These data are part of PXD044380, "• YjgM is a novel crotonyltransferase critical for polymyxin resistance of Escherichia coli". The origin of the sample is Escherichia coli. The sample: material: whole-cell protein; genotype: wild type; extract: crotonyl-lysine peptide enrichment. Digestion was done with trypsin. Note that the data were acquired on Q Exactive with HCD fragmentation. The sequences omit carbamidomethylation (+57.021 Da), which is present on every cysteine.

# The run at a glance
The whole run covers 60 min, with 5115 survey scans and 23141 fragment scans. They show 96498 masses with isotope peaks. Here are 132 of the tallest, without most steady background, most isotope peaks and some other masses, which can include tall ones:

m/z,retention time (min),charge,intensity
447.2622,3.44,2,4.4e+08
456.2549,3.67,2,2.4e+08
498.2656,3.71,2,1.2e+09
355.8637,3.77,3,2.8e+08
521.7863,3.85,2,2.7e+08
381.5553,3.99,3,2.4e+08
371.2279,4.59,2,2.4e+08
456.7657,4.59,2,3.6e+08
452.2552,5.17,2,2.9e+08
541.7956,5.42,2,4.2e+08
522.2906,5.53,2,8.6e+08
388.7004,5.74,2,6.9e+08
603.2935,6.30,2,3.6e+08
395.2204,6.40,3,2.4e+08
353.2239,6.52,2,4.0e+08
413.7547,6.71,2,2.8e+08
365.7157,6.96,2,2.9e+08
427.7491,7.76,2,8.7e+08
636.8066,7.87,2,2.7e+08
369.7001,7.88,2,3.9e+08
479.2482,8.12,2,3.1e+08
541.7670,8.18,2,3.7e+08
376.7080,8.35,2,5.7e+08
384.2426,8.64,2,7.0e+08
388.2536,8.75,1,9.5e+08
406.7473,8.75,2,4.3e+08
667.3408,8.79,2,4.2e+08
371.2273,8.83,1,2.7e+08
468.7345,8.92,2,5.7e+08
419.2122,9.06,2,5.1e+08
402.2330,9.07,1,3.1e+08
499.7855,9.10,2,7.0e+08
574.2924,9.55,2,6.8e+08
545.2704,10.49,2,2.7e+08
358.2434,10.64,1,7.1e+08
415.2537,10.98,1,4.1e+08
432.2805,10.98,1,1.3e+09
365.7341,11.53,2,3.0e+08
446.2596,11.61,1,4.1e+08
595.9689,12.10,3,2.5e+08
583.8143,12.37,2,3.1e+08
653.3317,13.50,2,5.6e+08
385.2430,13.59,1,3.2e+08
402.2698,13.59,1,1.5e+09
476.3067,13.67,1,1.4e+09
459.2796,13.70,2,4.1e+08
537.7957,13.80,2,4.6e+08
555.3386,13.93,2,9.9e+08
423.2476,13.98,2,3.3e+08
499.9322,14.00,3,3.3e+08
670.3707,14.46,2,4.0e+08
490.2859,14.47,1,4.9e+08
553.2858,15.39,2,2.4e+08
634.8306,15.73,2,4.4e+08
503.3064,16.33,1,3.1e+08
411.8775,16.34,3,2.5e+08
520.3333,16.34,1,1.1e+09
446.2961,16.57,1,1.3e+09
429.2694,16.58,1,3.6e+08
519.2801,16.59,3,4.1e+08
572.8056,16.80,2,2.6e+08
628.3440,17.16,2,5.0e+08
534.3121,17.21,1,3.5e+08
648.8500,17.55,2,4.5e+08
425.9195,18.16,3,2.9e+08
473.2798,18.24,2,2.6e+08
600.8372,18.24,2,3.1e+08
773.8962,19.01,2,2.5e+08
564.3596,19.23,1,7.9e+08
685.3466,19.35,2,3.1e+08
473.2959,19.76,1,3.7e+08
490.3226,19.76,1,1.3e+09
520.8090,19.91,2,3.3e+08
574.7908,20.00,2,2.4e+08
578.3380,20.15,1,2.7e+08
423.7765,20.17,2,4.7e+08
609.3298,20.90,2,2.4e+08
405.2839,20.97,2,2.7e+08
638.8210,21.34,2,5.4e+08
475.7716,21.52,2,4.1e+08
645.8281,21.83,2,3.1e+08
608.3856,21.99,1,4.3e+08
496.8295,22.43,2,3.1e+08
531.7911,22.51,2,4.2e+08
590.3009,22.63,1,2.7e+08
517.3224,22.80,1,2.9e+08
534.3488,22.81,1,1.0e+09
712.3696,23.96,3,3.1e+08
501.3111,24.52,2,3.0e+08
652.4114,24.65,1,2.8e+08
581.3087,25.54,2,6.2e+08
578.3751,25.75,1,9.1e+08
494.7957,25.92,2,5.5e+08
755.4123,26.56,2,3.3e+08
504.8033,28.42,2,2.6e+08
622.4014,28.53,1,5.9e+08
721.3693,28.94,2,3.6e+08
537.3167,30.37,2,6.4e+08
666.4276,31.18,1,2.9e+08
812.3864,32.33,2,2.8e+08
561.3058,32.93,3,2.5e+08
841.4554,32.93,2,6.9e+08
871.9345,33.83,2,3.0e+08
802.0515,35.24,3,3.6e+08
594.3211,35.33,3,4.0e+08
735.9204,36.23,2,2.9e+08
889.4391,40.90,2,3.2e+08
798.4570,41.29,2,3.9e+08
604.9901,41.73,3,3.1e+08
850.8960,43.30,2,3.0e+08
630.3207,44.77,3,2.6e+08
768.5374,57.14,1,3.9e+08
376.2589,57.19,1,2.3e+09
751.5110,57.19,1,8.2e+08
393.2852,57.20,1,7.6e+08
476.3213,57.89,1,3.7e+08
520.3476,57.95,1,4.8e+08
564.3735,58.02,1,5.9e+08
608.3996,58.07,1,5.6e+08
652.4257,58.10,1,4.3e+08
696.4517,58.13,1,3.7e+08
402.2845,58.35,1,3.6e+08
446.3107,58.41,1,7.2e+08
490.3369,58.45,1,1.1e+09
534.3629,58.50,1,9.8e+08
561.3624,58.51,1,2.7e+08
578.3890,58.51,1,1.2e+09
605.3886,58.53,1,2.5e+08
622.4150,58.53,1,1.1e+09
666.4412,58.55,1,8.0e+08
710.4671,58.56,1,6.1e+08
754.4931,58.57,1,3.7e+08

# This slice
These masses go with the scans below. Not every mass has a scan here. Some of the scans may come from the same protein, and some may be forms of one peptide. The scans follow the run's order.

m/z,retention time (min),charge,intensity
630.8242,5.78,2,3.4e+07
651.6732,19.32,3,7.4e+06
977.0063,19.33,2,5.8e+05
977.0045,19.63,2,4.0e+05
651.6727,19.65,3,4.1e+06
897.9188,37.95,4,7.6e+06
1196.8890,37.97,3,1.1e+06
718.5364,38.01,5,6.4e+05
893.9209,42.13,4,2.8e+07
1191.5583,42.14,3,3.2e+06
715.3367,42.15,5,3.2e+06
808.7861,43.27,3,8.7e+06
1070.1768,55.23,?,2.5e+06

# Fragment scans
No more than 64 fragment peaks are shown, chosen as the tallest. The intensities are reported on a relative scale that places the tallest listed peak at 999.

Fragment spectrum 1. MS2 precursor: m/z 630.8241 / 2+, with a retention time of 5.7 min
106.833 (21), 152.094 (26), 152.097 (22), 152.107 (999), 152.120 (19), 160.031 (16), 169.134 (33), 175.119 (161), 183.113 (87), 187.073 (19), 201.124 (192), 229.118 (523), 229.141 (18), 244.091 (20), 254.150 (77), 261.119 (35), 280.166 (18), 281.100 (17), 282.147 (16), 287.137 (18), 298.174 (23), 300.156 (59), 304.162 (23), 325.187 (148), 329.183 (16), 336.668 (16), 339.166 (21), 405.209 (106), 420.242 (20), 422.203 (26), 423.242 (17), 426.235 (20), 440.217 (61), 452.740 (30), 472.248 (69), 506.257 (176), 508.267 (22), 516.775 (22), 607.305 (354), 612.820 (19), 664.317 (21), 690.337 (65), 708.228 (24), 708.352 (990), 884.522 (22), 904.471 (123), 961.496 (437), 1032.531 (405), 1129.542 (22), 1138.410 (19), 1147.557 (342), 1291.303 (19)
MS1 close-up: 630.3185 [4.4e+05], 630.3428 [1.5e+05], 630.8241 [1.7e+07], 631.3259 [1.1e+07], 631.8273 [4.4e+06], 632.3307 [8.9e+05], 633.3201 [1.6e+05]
Top hit: IDAGK(cr)TTTTER
Match confidence: 0.90
Ions assigned: 708.352 y6 | 229.118 b2 | 961.496 y8 | 1032.531 y9 | 607.305 y5 | 1147.557 y10 | 201.124 a2 | 506.257 y4 | 175.119 y1 | 325.187 AGK(cr) internal | 904.471 y7 | 405.209 y3 | 254.150 GK(cr) internal | 472.248 y8-H2O(2+) | 690.337 y6-H2O | 440.217 DAGK(cr) internal | 300.156 b3 | 452.740 y7(2+) | 298.174 K(cr)T internal | 304.162 y2 | 516.775 y9(2+) | 1129.542 y10-H2O | 339.166 b4-H2O | 244.091 DAG internal | 426.235 AGK(cr)T internal | 187.073 DA internal | 280.166 K(cr)T-H2O internal | 287.137 y2-NH3 | 282.147 b3-H2O

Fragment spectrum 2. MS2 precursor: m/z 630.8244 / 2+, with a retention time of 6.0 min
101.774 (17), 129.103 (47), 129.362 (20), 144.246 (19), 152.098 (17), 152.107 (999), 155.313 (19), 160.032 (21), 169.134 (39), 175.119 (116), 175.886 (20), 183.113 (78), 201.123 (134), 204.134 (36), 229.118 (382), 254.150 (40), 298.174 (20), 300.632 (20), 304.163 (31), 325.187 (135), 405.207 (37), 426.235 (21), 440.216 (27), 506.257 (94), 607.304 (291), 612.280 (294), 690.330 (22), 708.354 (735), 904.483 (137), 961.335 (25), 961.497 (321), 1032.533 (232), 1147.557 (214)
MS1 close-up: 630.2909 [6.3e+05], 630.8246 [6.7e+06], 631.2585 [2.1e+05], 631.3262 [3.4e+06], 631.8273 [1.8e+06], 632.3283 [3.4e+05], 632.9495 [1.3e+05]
The same precursor as scan 1 and at about the same time. Shared peaks include that scan's y3, y4, y5, y6, y7, y8, y9 and y10.
Top hit: IDAGK(cr)TTTTER
Match confidence: 0.90
Ions assigned: 708.354 y6 | 229.118 b2 | 961.497 y8 | 607.304 y5 | 1032.533 y9 | 1147.557 y10 | 904.483 y7 | 325.187 AGK(cr) internal | 201.123 a2 | 175.119 y1 | 506.257 y4 | 254.150 GK(cr) internal | 405.207 y3 | 304.163 y2 | 440.216 DAGK(cr) internal | 426.235 AGK(cr)T internal | 298.174 K(cr)T internal

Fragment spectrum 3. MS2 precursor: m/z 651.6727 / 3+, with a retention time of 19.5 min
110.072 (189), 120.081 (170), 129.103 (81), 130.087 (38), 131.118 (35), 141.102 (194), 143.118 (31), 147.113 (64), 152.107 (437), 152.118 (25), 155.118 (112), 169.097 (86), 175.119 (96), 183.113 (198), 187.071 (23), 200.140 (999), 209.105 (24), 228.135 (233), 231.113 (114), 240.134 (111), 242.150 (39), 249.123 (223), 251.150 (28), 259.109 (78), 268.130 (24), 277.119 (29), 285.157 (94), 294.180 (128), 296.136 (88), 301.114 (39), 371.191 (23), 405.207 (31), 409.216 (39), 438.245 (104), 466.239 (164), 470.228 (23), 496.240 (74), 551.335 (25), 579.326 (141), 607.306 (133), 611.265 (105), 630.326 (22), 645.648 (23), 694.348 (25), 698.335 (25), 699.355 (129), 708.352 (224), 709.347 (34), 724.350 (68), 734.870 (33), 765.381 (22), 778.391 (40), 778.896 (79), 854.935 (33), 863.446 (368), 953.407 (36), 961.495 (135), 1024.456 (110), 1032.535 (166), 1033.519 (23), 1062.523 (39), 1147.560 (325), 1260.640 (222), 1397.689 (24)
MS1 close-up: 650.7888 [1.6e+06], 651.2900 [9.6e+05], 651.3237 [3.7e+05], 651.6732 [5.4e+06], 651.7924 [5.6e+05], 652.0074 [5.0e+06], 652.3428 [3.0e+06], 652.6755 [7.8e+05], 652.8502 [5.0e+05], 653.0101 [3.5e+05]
Relative to scan 2, the neutral mass is about 692.36 Da heavier. The peaks in common include scan 2's y1, y3, y5, y6, y8, y9 and y10.
Top hit: NIGISAHIDAGK(cr)TTTTER
Match confidence: 0.99
Ions assigned: 200.140 a2 | 863.446 y16(2+) | 1147.560 y10 | 228.135 b2 | 708.352 y6 | 1260.640 y11 | 110.072 H immonium | 1032.535 y9 | 961.495 y8 | 607.306 y5 | 699.355 y12(2+) | 175.119 y1 | 285.157 b3 | 296.136 SAH internal | 778.391 y14(2+) | 409.216 ISAH internal | 854.935 y16-NH3(2+) | 734.870 y13(2+) | 405.207 y3 | 251.150 HI internal | 268.130 b3-NH3 | 209.105 AH internal | 1397.689 y12 | 187.071 DA internal

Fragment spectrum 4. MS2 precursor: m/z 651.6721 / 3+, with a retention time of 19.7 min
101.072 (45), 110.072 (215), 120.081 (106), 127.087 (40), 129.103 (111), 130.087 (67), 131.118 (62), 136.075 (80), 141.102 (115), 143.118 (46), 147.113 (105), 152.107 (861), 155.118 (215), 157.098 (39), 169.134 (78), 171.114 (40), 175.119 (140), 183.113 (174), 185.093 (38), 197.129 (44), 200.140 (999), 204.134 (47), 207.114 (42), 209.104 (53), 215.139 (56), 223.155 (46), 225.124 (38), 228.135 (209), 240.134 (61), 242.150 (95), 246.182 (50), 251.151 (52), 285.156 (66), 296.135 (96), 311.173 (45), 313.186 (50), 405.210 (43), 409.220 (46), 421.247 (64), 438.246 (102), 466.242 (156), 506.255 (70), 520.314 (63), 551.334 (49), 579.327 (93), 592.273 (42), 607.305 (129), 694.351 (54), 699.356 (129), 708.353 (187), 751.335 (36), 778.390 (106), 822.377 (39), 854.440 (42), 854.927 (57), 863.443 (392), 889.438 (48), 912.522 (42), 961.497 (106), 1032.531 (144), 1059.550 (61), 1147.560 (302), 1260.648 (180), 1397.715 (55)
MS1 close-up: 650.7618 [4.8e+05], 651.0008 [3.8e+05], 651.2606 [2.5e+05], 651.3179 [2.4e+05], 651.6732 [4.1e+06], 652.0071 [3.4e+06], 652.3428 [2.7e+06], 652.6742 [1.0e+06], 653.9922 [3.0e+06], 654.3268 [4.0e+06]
The same precursor as scan 3 and at about the same time. The peaks in common include scan 3's y8, y9, y10, y11, y12, y12(2+), y14(2+) and y16(2+).
Top hit: NIGISAHIDAGK(cr)TTTTER
Match confidence: 0.99
Ions assigned: 200.140 a2 | 863.443 y16(2+) | 1147.560 y10 | 110.072 H immonium | 228.135 b2 | 708.353 y6 | 1260.648 y11 | 1032.531 y9 | 175.119 y1 | 699.356 y12(2+) | 607.305 y5 | 778.390 y14(2+) | 961.497 y8 | 296.135 SAH internal | 506.255 y4 | 285.156 b3 | 854.927 y16-NH3(2+) | 1397.715 y12 | 209.104 AH internal | 251.151 HI internal | 223.155 HI-CO internal | 409.220 ISAH internal | 143.118 IG-CO internal | 405.210 y3 | 854.440 y16-H2O(2+) | 171.114 IG internal

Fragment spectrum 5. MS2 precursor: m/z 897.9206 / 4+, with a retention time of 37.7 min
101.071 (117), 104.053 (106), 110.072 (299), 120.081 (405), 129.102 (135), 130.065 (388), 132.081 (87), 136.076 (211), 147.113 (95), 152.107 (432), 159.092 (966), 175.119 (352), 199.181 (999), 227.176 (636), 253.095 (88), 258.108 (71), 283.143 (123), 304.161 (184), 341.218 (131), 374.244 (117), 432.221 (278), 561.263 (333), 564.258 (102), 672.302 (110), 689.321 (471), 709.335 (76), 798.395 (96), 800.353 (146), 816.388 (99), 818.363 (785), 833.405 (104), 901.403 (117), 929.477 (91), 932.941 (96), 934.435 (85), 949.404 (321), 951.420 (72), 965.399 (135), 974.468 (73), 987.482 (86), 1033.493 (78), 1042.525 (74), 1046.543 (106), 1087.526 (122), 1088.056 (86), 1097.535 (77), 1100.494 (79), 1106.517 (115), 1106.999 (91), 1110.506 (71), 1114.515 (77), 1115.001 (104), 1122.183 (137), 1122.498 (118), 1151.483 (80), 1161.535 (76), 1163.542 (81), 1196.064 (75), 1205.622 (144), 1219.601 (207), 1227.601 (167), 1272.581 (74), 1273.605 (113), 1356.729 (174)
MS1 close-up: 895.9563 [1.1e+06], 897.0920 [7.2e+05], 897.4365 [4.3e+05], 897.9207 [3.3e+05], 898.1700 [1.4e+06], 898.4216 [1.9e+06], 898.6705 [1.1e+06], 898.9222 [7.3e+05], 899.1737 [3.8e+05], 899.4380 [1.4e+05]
Top hit: ILFYTGVNHK(cr)IGEVHDGAATMDWM(ox)EQEQER
Match confidence: 0.60
Other candidates: ILFYTGVNHK(cr)IGEVHDGAATM(ox)DWMEQEQER [0.25]
Ions assigned for the first candidate: 199.181 a2 | 159.092 W immonium | 818.363 y6 | 227.176 b2 | 689.321 y5 | 120.081 F immonium | 175.119 y1 | 561.263 y4 | 110.072 H immonium | 432.221 y3 | 136.076 Y immonium | 1219.601 b22(2+) | 304.161 y2 | 800.353 y6-H2O | 965.399 y7 | 374.244 b3 | 901.403 y7-CH4SO | 101.071 Q immonium | 104.053 M immonium | 253.095 HD internal | 1088.056 b20-NH3(2+) | 1151.483 y8 | 258.108 EQ internal

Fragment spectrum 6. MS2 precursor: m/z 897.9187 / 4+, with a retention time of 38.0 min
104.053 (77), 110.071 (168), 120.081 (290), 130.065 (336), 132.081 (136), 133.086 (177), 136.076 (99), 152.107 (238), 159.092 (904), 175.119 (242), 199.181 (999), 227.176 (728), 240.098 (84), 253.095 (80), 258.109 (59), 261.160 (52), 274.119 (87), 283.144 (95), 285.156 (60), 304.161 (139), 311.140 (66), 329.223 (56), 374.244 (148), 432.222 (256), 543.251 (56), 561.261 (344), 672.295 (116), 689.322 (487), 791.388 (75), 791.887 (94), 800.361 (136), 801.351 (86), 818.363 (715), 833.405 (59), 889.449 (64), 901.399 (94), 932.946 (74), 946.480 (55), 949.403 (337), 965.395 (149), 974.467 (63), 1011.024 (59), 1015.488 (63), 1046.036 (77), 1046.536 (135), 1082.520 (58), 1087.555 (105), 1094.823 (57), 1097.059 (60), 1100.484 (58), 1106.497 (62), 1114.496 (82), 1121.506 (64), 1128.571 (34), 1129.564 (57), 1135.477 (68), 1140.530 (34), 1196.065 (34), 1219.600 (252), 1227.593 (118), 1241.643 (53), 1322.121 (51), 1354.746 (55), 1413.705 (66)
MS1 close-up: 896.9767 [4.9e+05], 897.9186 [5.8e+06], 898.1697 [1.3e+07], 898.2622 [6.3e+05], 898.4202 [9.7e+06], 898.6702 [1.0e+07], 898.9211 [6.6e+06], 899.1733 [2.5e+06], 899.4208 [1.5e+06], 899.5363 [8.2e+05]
Top hit: ILFYTGVNHK(cr)IGEVHDGAATM(ox)DWMEQEQER
Match confidence: 0.90
Ions assigned: 199.181 a2 | 159.092 W immonium | 227.176 b2 | 818.363 y6 | 689.322 y5 | 561.261 y4 | 949.403 y7 | 120.081 F immonium | 432.222 y3 | 175.119 y1 | 110.071 H immonium | 374.244 b3 | 304.161 y2 | 1046.536 b19(2+) M+1 | 1227.593 b22(2+) | 672.295 y5-NH3 | 1087.555 b20-H2O(2+) | 136.076 Y immonium | 283.144 FY-CO internal | 240.098 EQ-H2O internal | 253.095 HD internal | 104.053 M immonium | 1046.036 b19(2+) | 1135.477 y8 | 311.140 FY internal | 1121.506 y28(3+) | 258.109 EQ internal | 543.251 y4-H2O | 946.480 b16(2+) | 1354.746 b11 | 261.160 LF internal

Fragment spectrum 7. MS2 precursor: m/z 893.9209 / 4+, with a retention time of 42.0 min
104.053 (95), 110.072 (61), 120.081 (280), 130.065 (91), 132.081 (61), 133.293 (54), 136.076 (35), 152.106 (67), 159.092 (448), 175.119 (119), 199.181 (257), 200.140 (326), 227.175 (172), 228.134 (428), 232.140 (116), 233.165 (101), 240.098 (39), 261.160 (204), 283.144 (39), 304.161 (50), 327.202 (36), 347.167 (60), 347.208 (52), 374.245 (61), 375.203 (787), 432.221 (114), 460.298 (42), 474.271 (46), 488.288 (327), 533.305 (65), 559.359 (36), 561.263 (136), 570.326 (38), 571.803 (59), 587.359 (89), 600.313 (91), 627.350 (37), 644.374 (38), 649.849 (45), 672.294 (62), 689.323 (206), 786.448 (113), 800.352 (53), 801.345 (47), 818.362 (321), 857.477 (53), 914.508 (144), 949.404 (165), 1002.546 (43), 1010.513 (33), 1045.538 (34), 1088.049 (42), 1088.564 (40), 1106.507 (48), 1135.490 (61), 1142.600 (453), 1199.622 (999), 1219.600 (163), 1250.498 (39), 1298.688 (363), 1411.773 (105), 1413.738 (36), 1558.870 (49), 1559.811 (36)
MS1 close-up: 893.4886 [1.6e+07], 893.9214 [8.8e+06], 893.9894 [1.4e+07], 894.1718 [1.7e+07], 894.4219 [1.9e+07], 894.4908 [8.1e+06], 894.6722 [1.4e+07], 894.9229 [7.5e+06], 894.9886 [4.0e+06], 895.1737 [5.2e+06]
Relative to scan 6, the neutral mass is about 15.99 Da lighter. Recurring here: scan 6's y1, y2, y3, y4, y5, y6, y7 and y8. Shifted by that mass, divided by the ion's charge: scan 6's b22(2+) to 1219.600.
Top hit: ILFYTGVNHK(cr)IGEVHDGAATMDWMEQEQER
Match confidence: 0.90
Ions assigned: 159.092 W immonium | 818.362 y6 | 120.081 F immonium | 199.181 a2 | 689.323 y5 | 227.175 b2 | 949.404 y7 | 1219.600 b22(2+) | 561.263 y4 | 175.119 y1 | 432.221 y3 | 1411.773 b12 | 104.053 M immonium | 672.294 y5-NH3 | 110.072 H immonium | 374.245 b3 | 1135.490 y8 | 800.352 y6-H2O | 304.161 y2 | 801.345 y6-NH3 | 1088.049 b20-NH3(2+) | 1250.498 y9 | 136.076 Y immonium | 1045.538 b9 | 1010.513 b18(2+)

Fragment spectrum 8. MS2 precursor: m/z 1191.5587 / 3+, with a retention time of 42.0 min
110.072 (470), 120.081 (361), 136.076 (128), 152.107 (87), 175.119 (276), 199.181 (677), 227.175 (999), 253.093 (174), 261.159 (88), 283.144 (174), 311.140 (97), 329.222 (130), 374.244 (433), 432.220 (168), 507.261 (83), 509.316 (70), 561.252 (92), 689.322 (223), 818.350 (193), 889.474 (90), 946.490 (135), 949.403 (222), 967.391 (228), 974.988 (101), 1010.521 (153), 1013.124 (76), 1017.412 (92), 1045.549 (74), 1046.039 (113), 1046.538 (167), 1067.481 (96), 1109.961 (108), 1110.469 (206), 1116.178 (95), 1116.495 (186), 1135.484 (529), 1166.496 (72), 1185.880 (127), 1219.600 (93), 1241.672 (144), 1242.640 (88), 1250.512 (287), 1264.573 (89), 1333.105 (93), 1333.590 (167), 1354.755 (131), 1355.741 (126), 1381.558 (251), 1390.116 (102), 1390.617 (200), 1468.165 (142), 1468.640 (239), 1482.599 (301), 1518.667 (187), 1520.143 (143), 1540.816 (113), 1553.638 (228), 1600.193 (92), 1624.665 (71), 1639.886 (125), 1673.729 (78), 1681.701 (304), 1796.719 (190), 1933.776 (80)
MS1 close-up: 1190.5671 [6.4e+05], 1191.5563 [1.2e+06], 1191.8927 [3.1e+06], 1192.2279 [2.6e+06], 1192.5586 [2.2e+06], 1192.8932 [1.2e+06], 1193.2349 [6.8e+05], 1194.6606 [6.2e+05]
Same neutral mass as scan 7, in a different charge state and at about the same time. Shared peaks include that scan's b18(2+), b22(2+), y1, y3, y5, y7, y8 and y9.
Top hit: ILFYTGVNHK(cr)IGEVHDGAATMDWMEQEQER
Match confidence: 0.99
Ions assigned: 227.175 b2 | 199.181 a2 | 1135.484 y8 | 110.072 H immonium | 374.244 b3 | 120.081 F immonium | 1681.701 y14 | 1482.599 y11 | 1250.512 y9 | 175.119 y1 | 1381.558 y10 | 1553.638 y12 | 967.391 y16(2+) | 689.322 y5 | 949.403 y7 | 1110.469 y19(2+) M+1 | 1390.617 y23(2+) M+1 | 1796.719 y15 | 1518.667 y26(2+) | 253.093 HD internal | 283.144 FY-CO internal | 432.220 y3 | 1046.538 b19(2+) M+1 | 1010.521 b18(2+) | 1241.672 b10 | 1468.165 y25(2+) | 946.490 b16(2+) | 1354.755 b11 | 136.076 Y immonium | 1185.880 precursor-NH3(3+) | 1639.886 b14 | 1540.816 b13 | 1046.039 b19(2+) | 1109.961 y19(2+) | 1390.116 y23(2+) | 974.988 b17(2+) | 311.140 FY internal | 1333.105 y22(2+) | 1219.600 b22(2+) | 1264.573 y21(2+) | 261.159 LF internal | 1933.776 y16 | 1673.729 y28(2+) | 1045.549 b9 | 1166.496 y20(2+) | 1624.665 y13

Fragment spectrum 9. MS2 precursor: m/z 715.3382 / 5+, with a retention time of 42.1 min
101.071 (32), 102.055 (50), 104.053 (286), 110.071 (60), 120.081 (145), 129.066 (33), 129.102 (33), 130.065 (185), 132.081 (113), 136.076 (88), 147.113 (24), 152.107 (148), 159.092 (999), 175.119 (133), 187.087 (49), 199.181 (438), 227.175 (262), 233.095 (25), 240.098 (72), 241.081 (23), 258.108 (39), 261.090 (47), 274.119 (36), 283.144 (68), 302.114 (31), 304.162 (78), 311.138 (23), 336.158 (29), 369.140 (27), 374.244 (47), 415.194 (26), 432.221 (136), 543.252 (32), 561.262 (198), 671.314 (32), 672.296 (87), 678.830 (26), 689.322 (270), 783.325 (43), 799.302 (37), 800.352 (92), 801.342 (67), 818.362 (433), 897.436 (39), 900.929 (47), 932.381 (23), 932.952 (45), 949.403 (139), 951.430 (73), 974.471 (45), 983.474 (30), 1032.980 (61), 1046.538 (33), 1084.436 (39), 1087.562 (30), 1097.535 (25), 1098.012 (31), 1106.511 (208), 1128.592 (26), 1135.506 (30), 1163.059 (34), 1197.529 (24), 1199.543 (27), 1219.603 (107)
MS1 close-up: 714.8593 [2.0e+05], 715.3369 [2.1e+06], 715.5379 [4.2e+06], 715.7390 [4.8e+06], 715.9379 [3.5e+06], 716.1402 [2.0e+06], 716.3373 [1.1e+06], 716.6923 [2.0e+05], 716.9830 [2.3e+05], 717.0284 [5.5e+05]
The same neutral mass as scan 7, at another charge and at about the same time. The peaks in common include that scan's b22(2+), y1, y2, y3, y4, y5, y6 and y7.
Top hit: ILFYTGVNHK(cr)IGEVHDGAATMDWMEQEQER
Match confidence: 0.90
Ions assigned: 159.092 W immonium | 199.181 a2 | 818.362 y6 | 104.053 M immonium | 689.322 y5 | 227.175 b2 | 561.262 y4 | 120.081 F immonium | 949.403 y7 | 432.221 y3 | 175.119 y1 | 1219.603 b22(2+) | 800.352 y6-H2O | 136.076 Y immonium | 672.296 y5-NH3 | 304.162 y2 | 240.098 EQ-H2O internal | 283.144 FY-CO internal | 801.342 y6-NH3 | 110.071 H immonium | 102.055 E immonium | 261.090 ME internal | 374.244 b3 | 258.108 EQ internal | 274.119 DW-CO internal | 129.066 GA internal | 101.071 Q immonium | 671.314 y5-H2O | 543.252 y4-H2O | 302.114 DW internal | 1087.562 b20-H2O(2+) | 336.158 y5-H2O(2+) | 415.194 y3-NH3 | 233.095 TM internal | 932.381 y7-NH3 | 311.138 FY internal

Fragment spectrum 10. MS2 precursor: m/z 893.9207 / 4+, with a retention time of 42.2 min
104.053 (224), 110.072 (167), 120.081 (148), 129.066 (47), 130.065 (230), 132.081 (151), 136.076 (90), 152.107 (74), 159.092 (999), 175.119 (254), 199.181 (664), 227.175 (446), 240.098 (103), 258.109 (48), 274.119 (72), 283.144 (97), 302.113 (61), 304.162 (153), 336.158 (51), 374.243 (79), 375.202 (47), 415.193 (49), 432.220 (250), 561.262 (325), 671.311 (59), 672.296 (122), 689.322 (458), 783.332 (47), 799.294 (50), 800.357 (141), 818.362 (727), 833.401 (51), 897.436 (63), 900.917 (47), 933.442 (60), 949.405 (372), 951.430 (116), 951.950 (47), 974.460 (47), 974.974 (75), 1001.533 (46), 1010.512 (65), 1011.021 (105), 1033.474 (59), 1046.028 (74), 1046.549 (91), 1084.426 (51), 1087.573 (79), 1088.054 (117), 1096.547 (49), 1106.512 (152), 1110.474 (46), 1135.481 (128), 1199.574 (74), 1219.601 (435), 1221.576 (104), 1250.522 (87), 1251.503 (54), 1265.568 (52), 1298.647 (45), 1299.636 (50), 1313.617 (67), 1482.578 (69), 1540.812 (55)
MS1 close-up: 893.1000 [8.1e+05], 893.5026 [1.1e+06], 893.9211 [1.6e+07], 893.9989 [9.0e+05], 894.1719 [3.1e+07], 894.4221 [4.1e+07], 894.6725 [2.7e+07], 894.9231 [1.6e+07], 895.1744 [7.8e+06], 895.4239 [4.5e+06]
The same neutral mass as scan 8, in a different charge state and at about the same time. The peaks in common include that scan's b19(2+), b22(2+), y1, y3, y5, y7, y8 and y9.
Top hit: ILFYTGVNHK(cr)IGEVHDGAATMDWMEQEQER
Match confidence: 0.99
Ions assigned: 159.092 W immonium | 818.362 y6 | 199.181 a2 | 689.322 y5 | 227.175 b2 | 1219.601 b22(2+) | 949.405 y7 | 561.262 y4 | 175.119 y1 | 432.220 y3 | 104.053 M immonium | 110.072 H immonium | 304.162 y2 | 120.081 F immonium | 800.357 y6-H2O | 1135.481 y8 | 672.296 y5-NH3 | 1088.054 b20-NH3(2+) | 1011.021 b18(2+) M+1 | 240.098 EQ-H2O internal | 136.076 Y immonium | 1250.522 y9 | 374.243 b3 | 1046.028 b19(2+) | 274.119 DW-CO internal | 1010.512 b18(2+) | 302.113 DW internal | 671.311 y5-H2O | 1540.812 b13 | 336.158 y5-H2O(2+) | 415.193 y3-NH3 | 1096.547 b20(2+) | 258.109 EQ internal | 129.066 GA internal

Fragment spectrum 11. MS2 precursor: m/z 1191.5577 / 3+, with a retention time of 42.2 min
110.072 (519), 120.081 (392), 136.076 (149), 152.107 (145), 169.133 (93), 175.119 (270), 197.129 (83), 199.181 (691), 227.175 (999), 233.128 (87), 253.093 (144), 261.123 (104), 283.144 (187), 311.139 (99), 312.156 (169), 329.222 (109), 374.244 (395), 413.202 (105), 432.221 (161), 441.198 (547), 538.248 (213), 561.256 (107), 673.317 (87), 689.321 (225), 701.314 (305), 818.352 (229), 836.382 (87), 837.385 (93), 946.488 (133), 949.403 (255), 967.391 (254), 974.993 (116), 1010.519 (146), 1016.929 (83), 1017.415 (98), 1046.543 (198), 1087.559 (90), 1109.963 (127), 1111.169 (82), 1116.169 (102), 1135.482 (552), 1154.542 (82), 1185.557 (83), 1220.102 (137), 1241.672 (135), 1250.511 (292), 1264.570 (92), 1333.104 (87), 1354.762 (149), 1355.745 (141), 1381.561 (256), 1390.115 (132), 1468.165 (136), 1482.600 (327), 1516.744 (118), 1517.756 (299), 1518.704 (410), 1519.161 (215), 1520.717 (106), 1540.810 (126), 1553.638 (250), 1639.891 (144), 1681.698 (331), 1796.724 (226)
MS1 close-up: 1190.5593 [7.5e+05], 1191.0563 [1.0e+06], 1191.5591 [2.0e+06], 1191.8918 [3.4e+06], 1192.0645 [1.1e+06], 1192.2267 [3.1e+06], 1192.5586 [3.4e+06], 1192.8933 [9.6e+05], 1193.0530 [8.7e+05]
Same neutral mass as scan 10, in a different charge state and at about the same time. Shared peaks include that scan's b18(2+), y1, y3, y4, y5, y7, y8 and y9.
Top hit: ILFYTGVNHK(cr)IGEVHDGAATMDWMEQEQER
Match confidence: 0.99
Ions assigned: 227.175 b2 | 199.181 a2 | 1135.482 y8 | 110.072 H immonium | 1518.704 y26(2+) | 374.244 b3 | 120.081 F immonium | 1681.698 y14 | 1482.600 y11 | 1250.511 y9 | 175.119 y1 | 1381.561 y10 | 949.403 y7 | 967.391 y16(2+) | 1553.638 y12 | 1796.724 y15 | 689.321 y5 | 283.144 FY-CO internal | 432.221 y3 | 136.076 Y immonium | 1354.762 b11 | 1010.519 b18(2+) | 253.093 HD internal | 1639.891 b14 | 1468.165 y25(2+) | 1241.672 b10 | 946.488 b16(2+) | 1390.115 y23(2+) | 1109.963 y19(2+) | 1540.810 b13 | 974.993 b17(2+) | 561.256 y4 | 1116.169 y28(3+) | 311.139 FY internal | 1264.570 y21(2+) | 1087.559 b20-H2O(2+) | 1333.104 y22(2+) | 1185.557 precursor-H2O(3+) | 1016.929 y17(2+)

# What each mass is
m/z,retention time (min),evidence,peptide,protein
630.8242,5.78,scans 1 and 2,IDAGK(cr)TTTTER,fusA
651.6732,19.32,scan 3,NIGISAHIDAGK(cr)TTTTER,fusA
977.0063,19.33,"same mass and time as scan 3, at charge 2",NIGISAHIDAGK(cr)TTTTER,fusA
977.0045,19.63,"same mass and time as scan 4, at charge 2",NIGISAHIDAGK(cr)TTTTER,fusA
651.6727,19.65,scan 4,NIGISAHIDAGK(cr)TTTTER,fusA
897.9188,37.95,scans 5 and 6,ILFYTGVNHK(cr)IGEVHDGAATM(ox)DWMEQEQER,fusA
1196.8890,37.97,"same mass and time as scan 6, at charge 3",ILFYTGVNHK(cr)IGEVHDGAATM(ox)DWMEQEQER,fusA
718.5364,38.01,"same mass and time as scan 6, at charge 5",ILFYTGVNHK(cr)IGEVHDGAATM(ox)DWMEQEQER,fusA
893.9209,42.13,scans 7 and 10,ILFYTGVNHK(cr)IGEVHDGAATMDWMEQEQER,fusA
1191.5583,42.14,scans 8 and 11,ILFYTGVNHK(cr)IGEVHDGAATMDWMEQEQER,fusA
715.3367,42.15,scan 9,ILFYTGVNHK(cr)IGEVHDGAATMDWMEQEQER,fusA
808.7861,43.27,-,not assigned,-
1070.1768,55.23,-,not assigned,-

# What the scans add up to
- Scans 1, 2, 3, 4, 5, 6, 7, 8, 9, 10 and 11: 3 peptides of Elongation factor G (fusA, P0A6N0). These scans cover residues 12-59 of its 704 residues.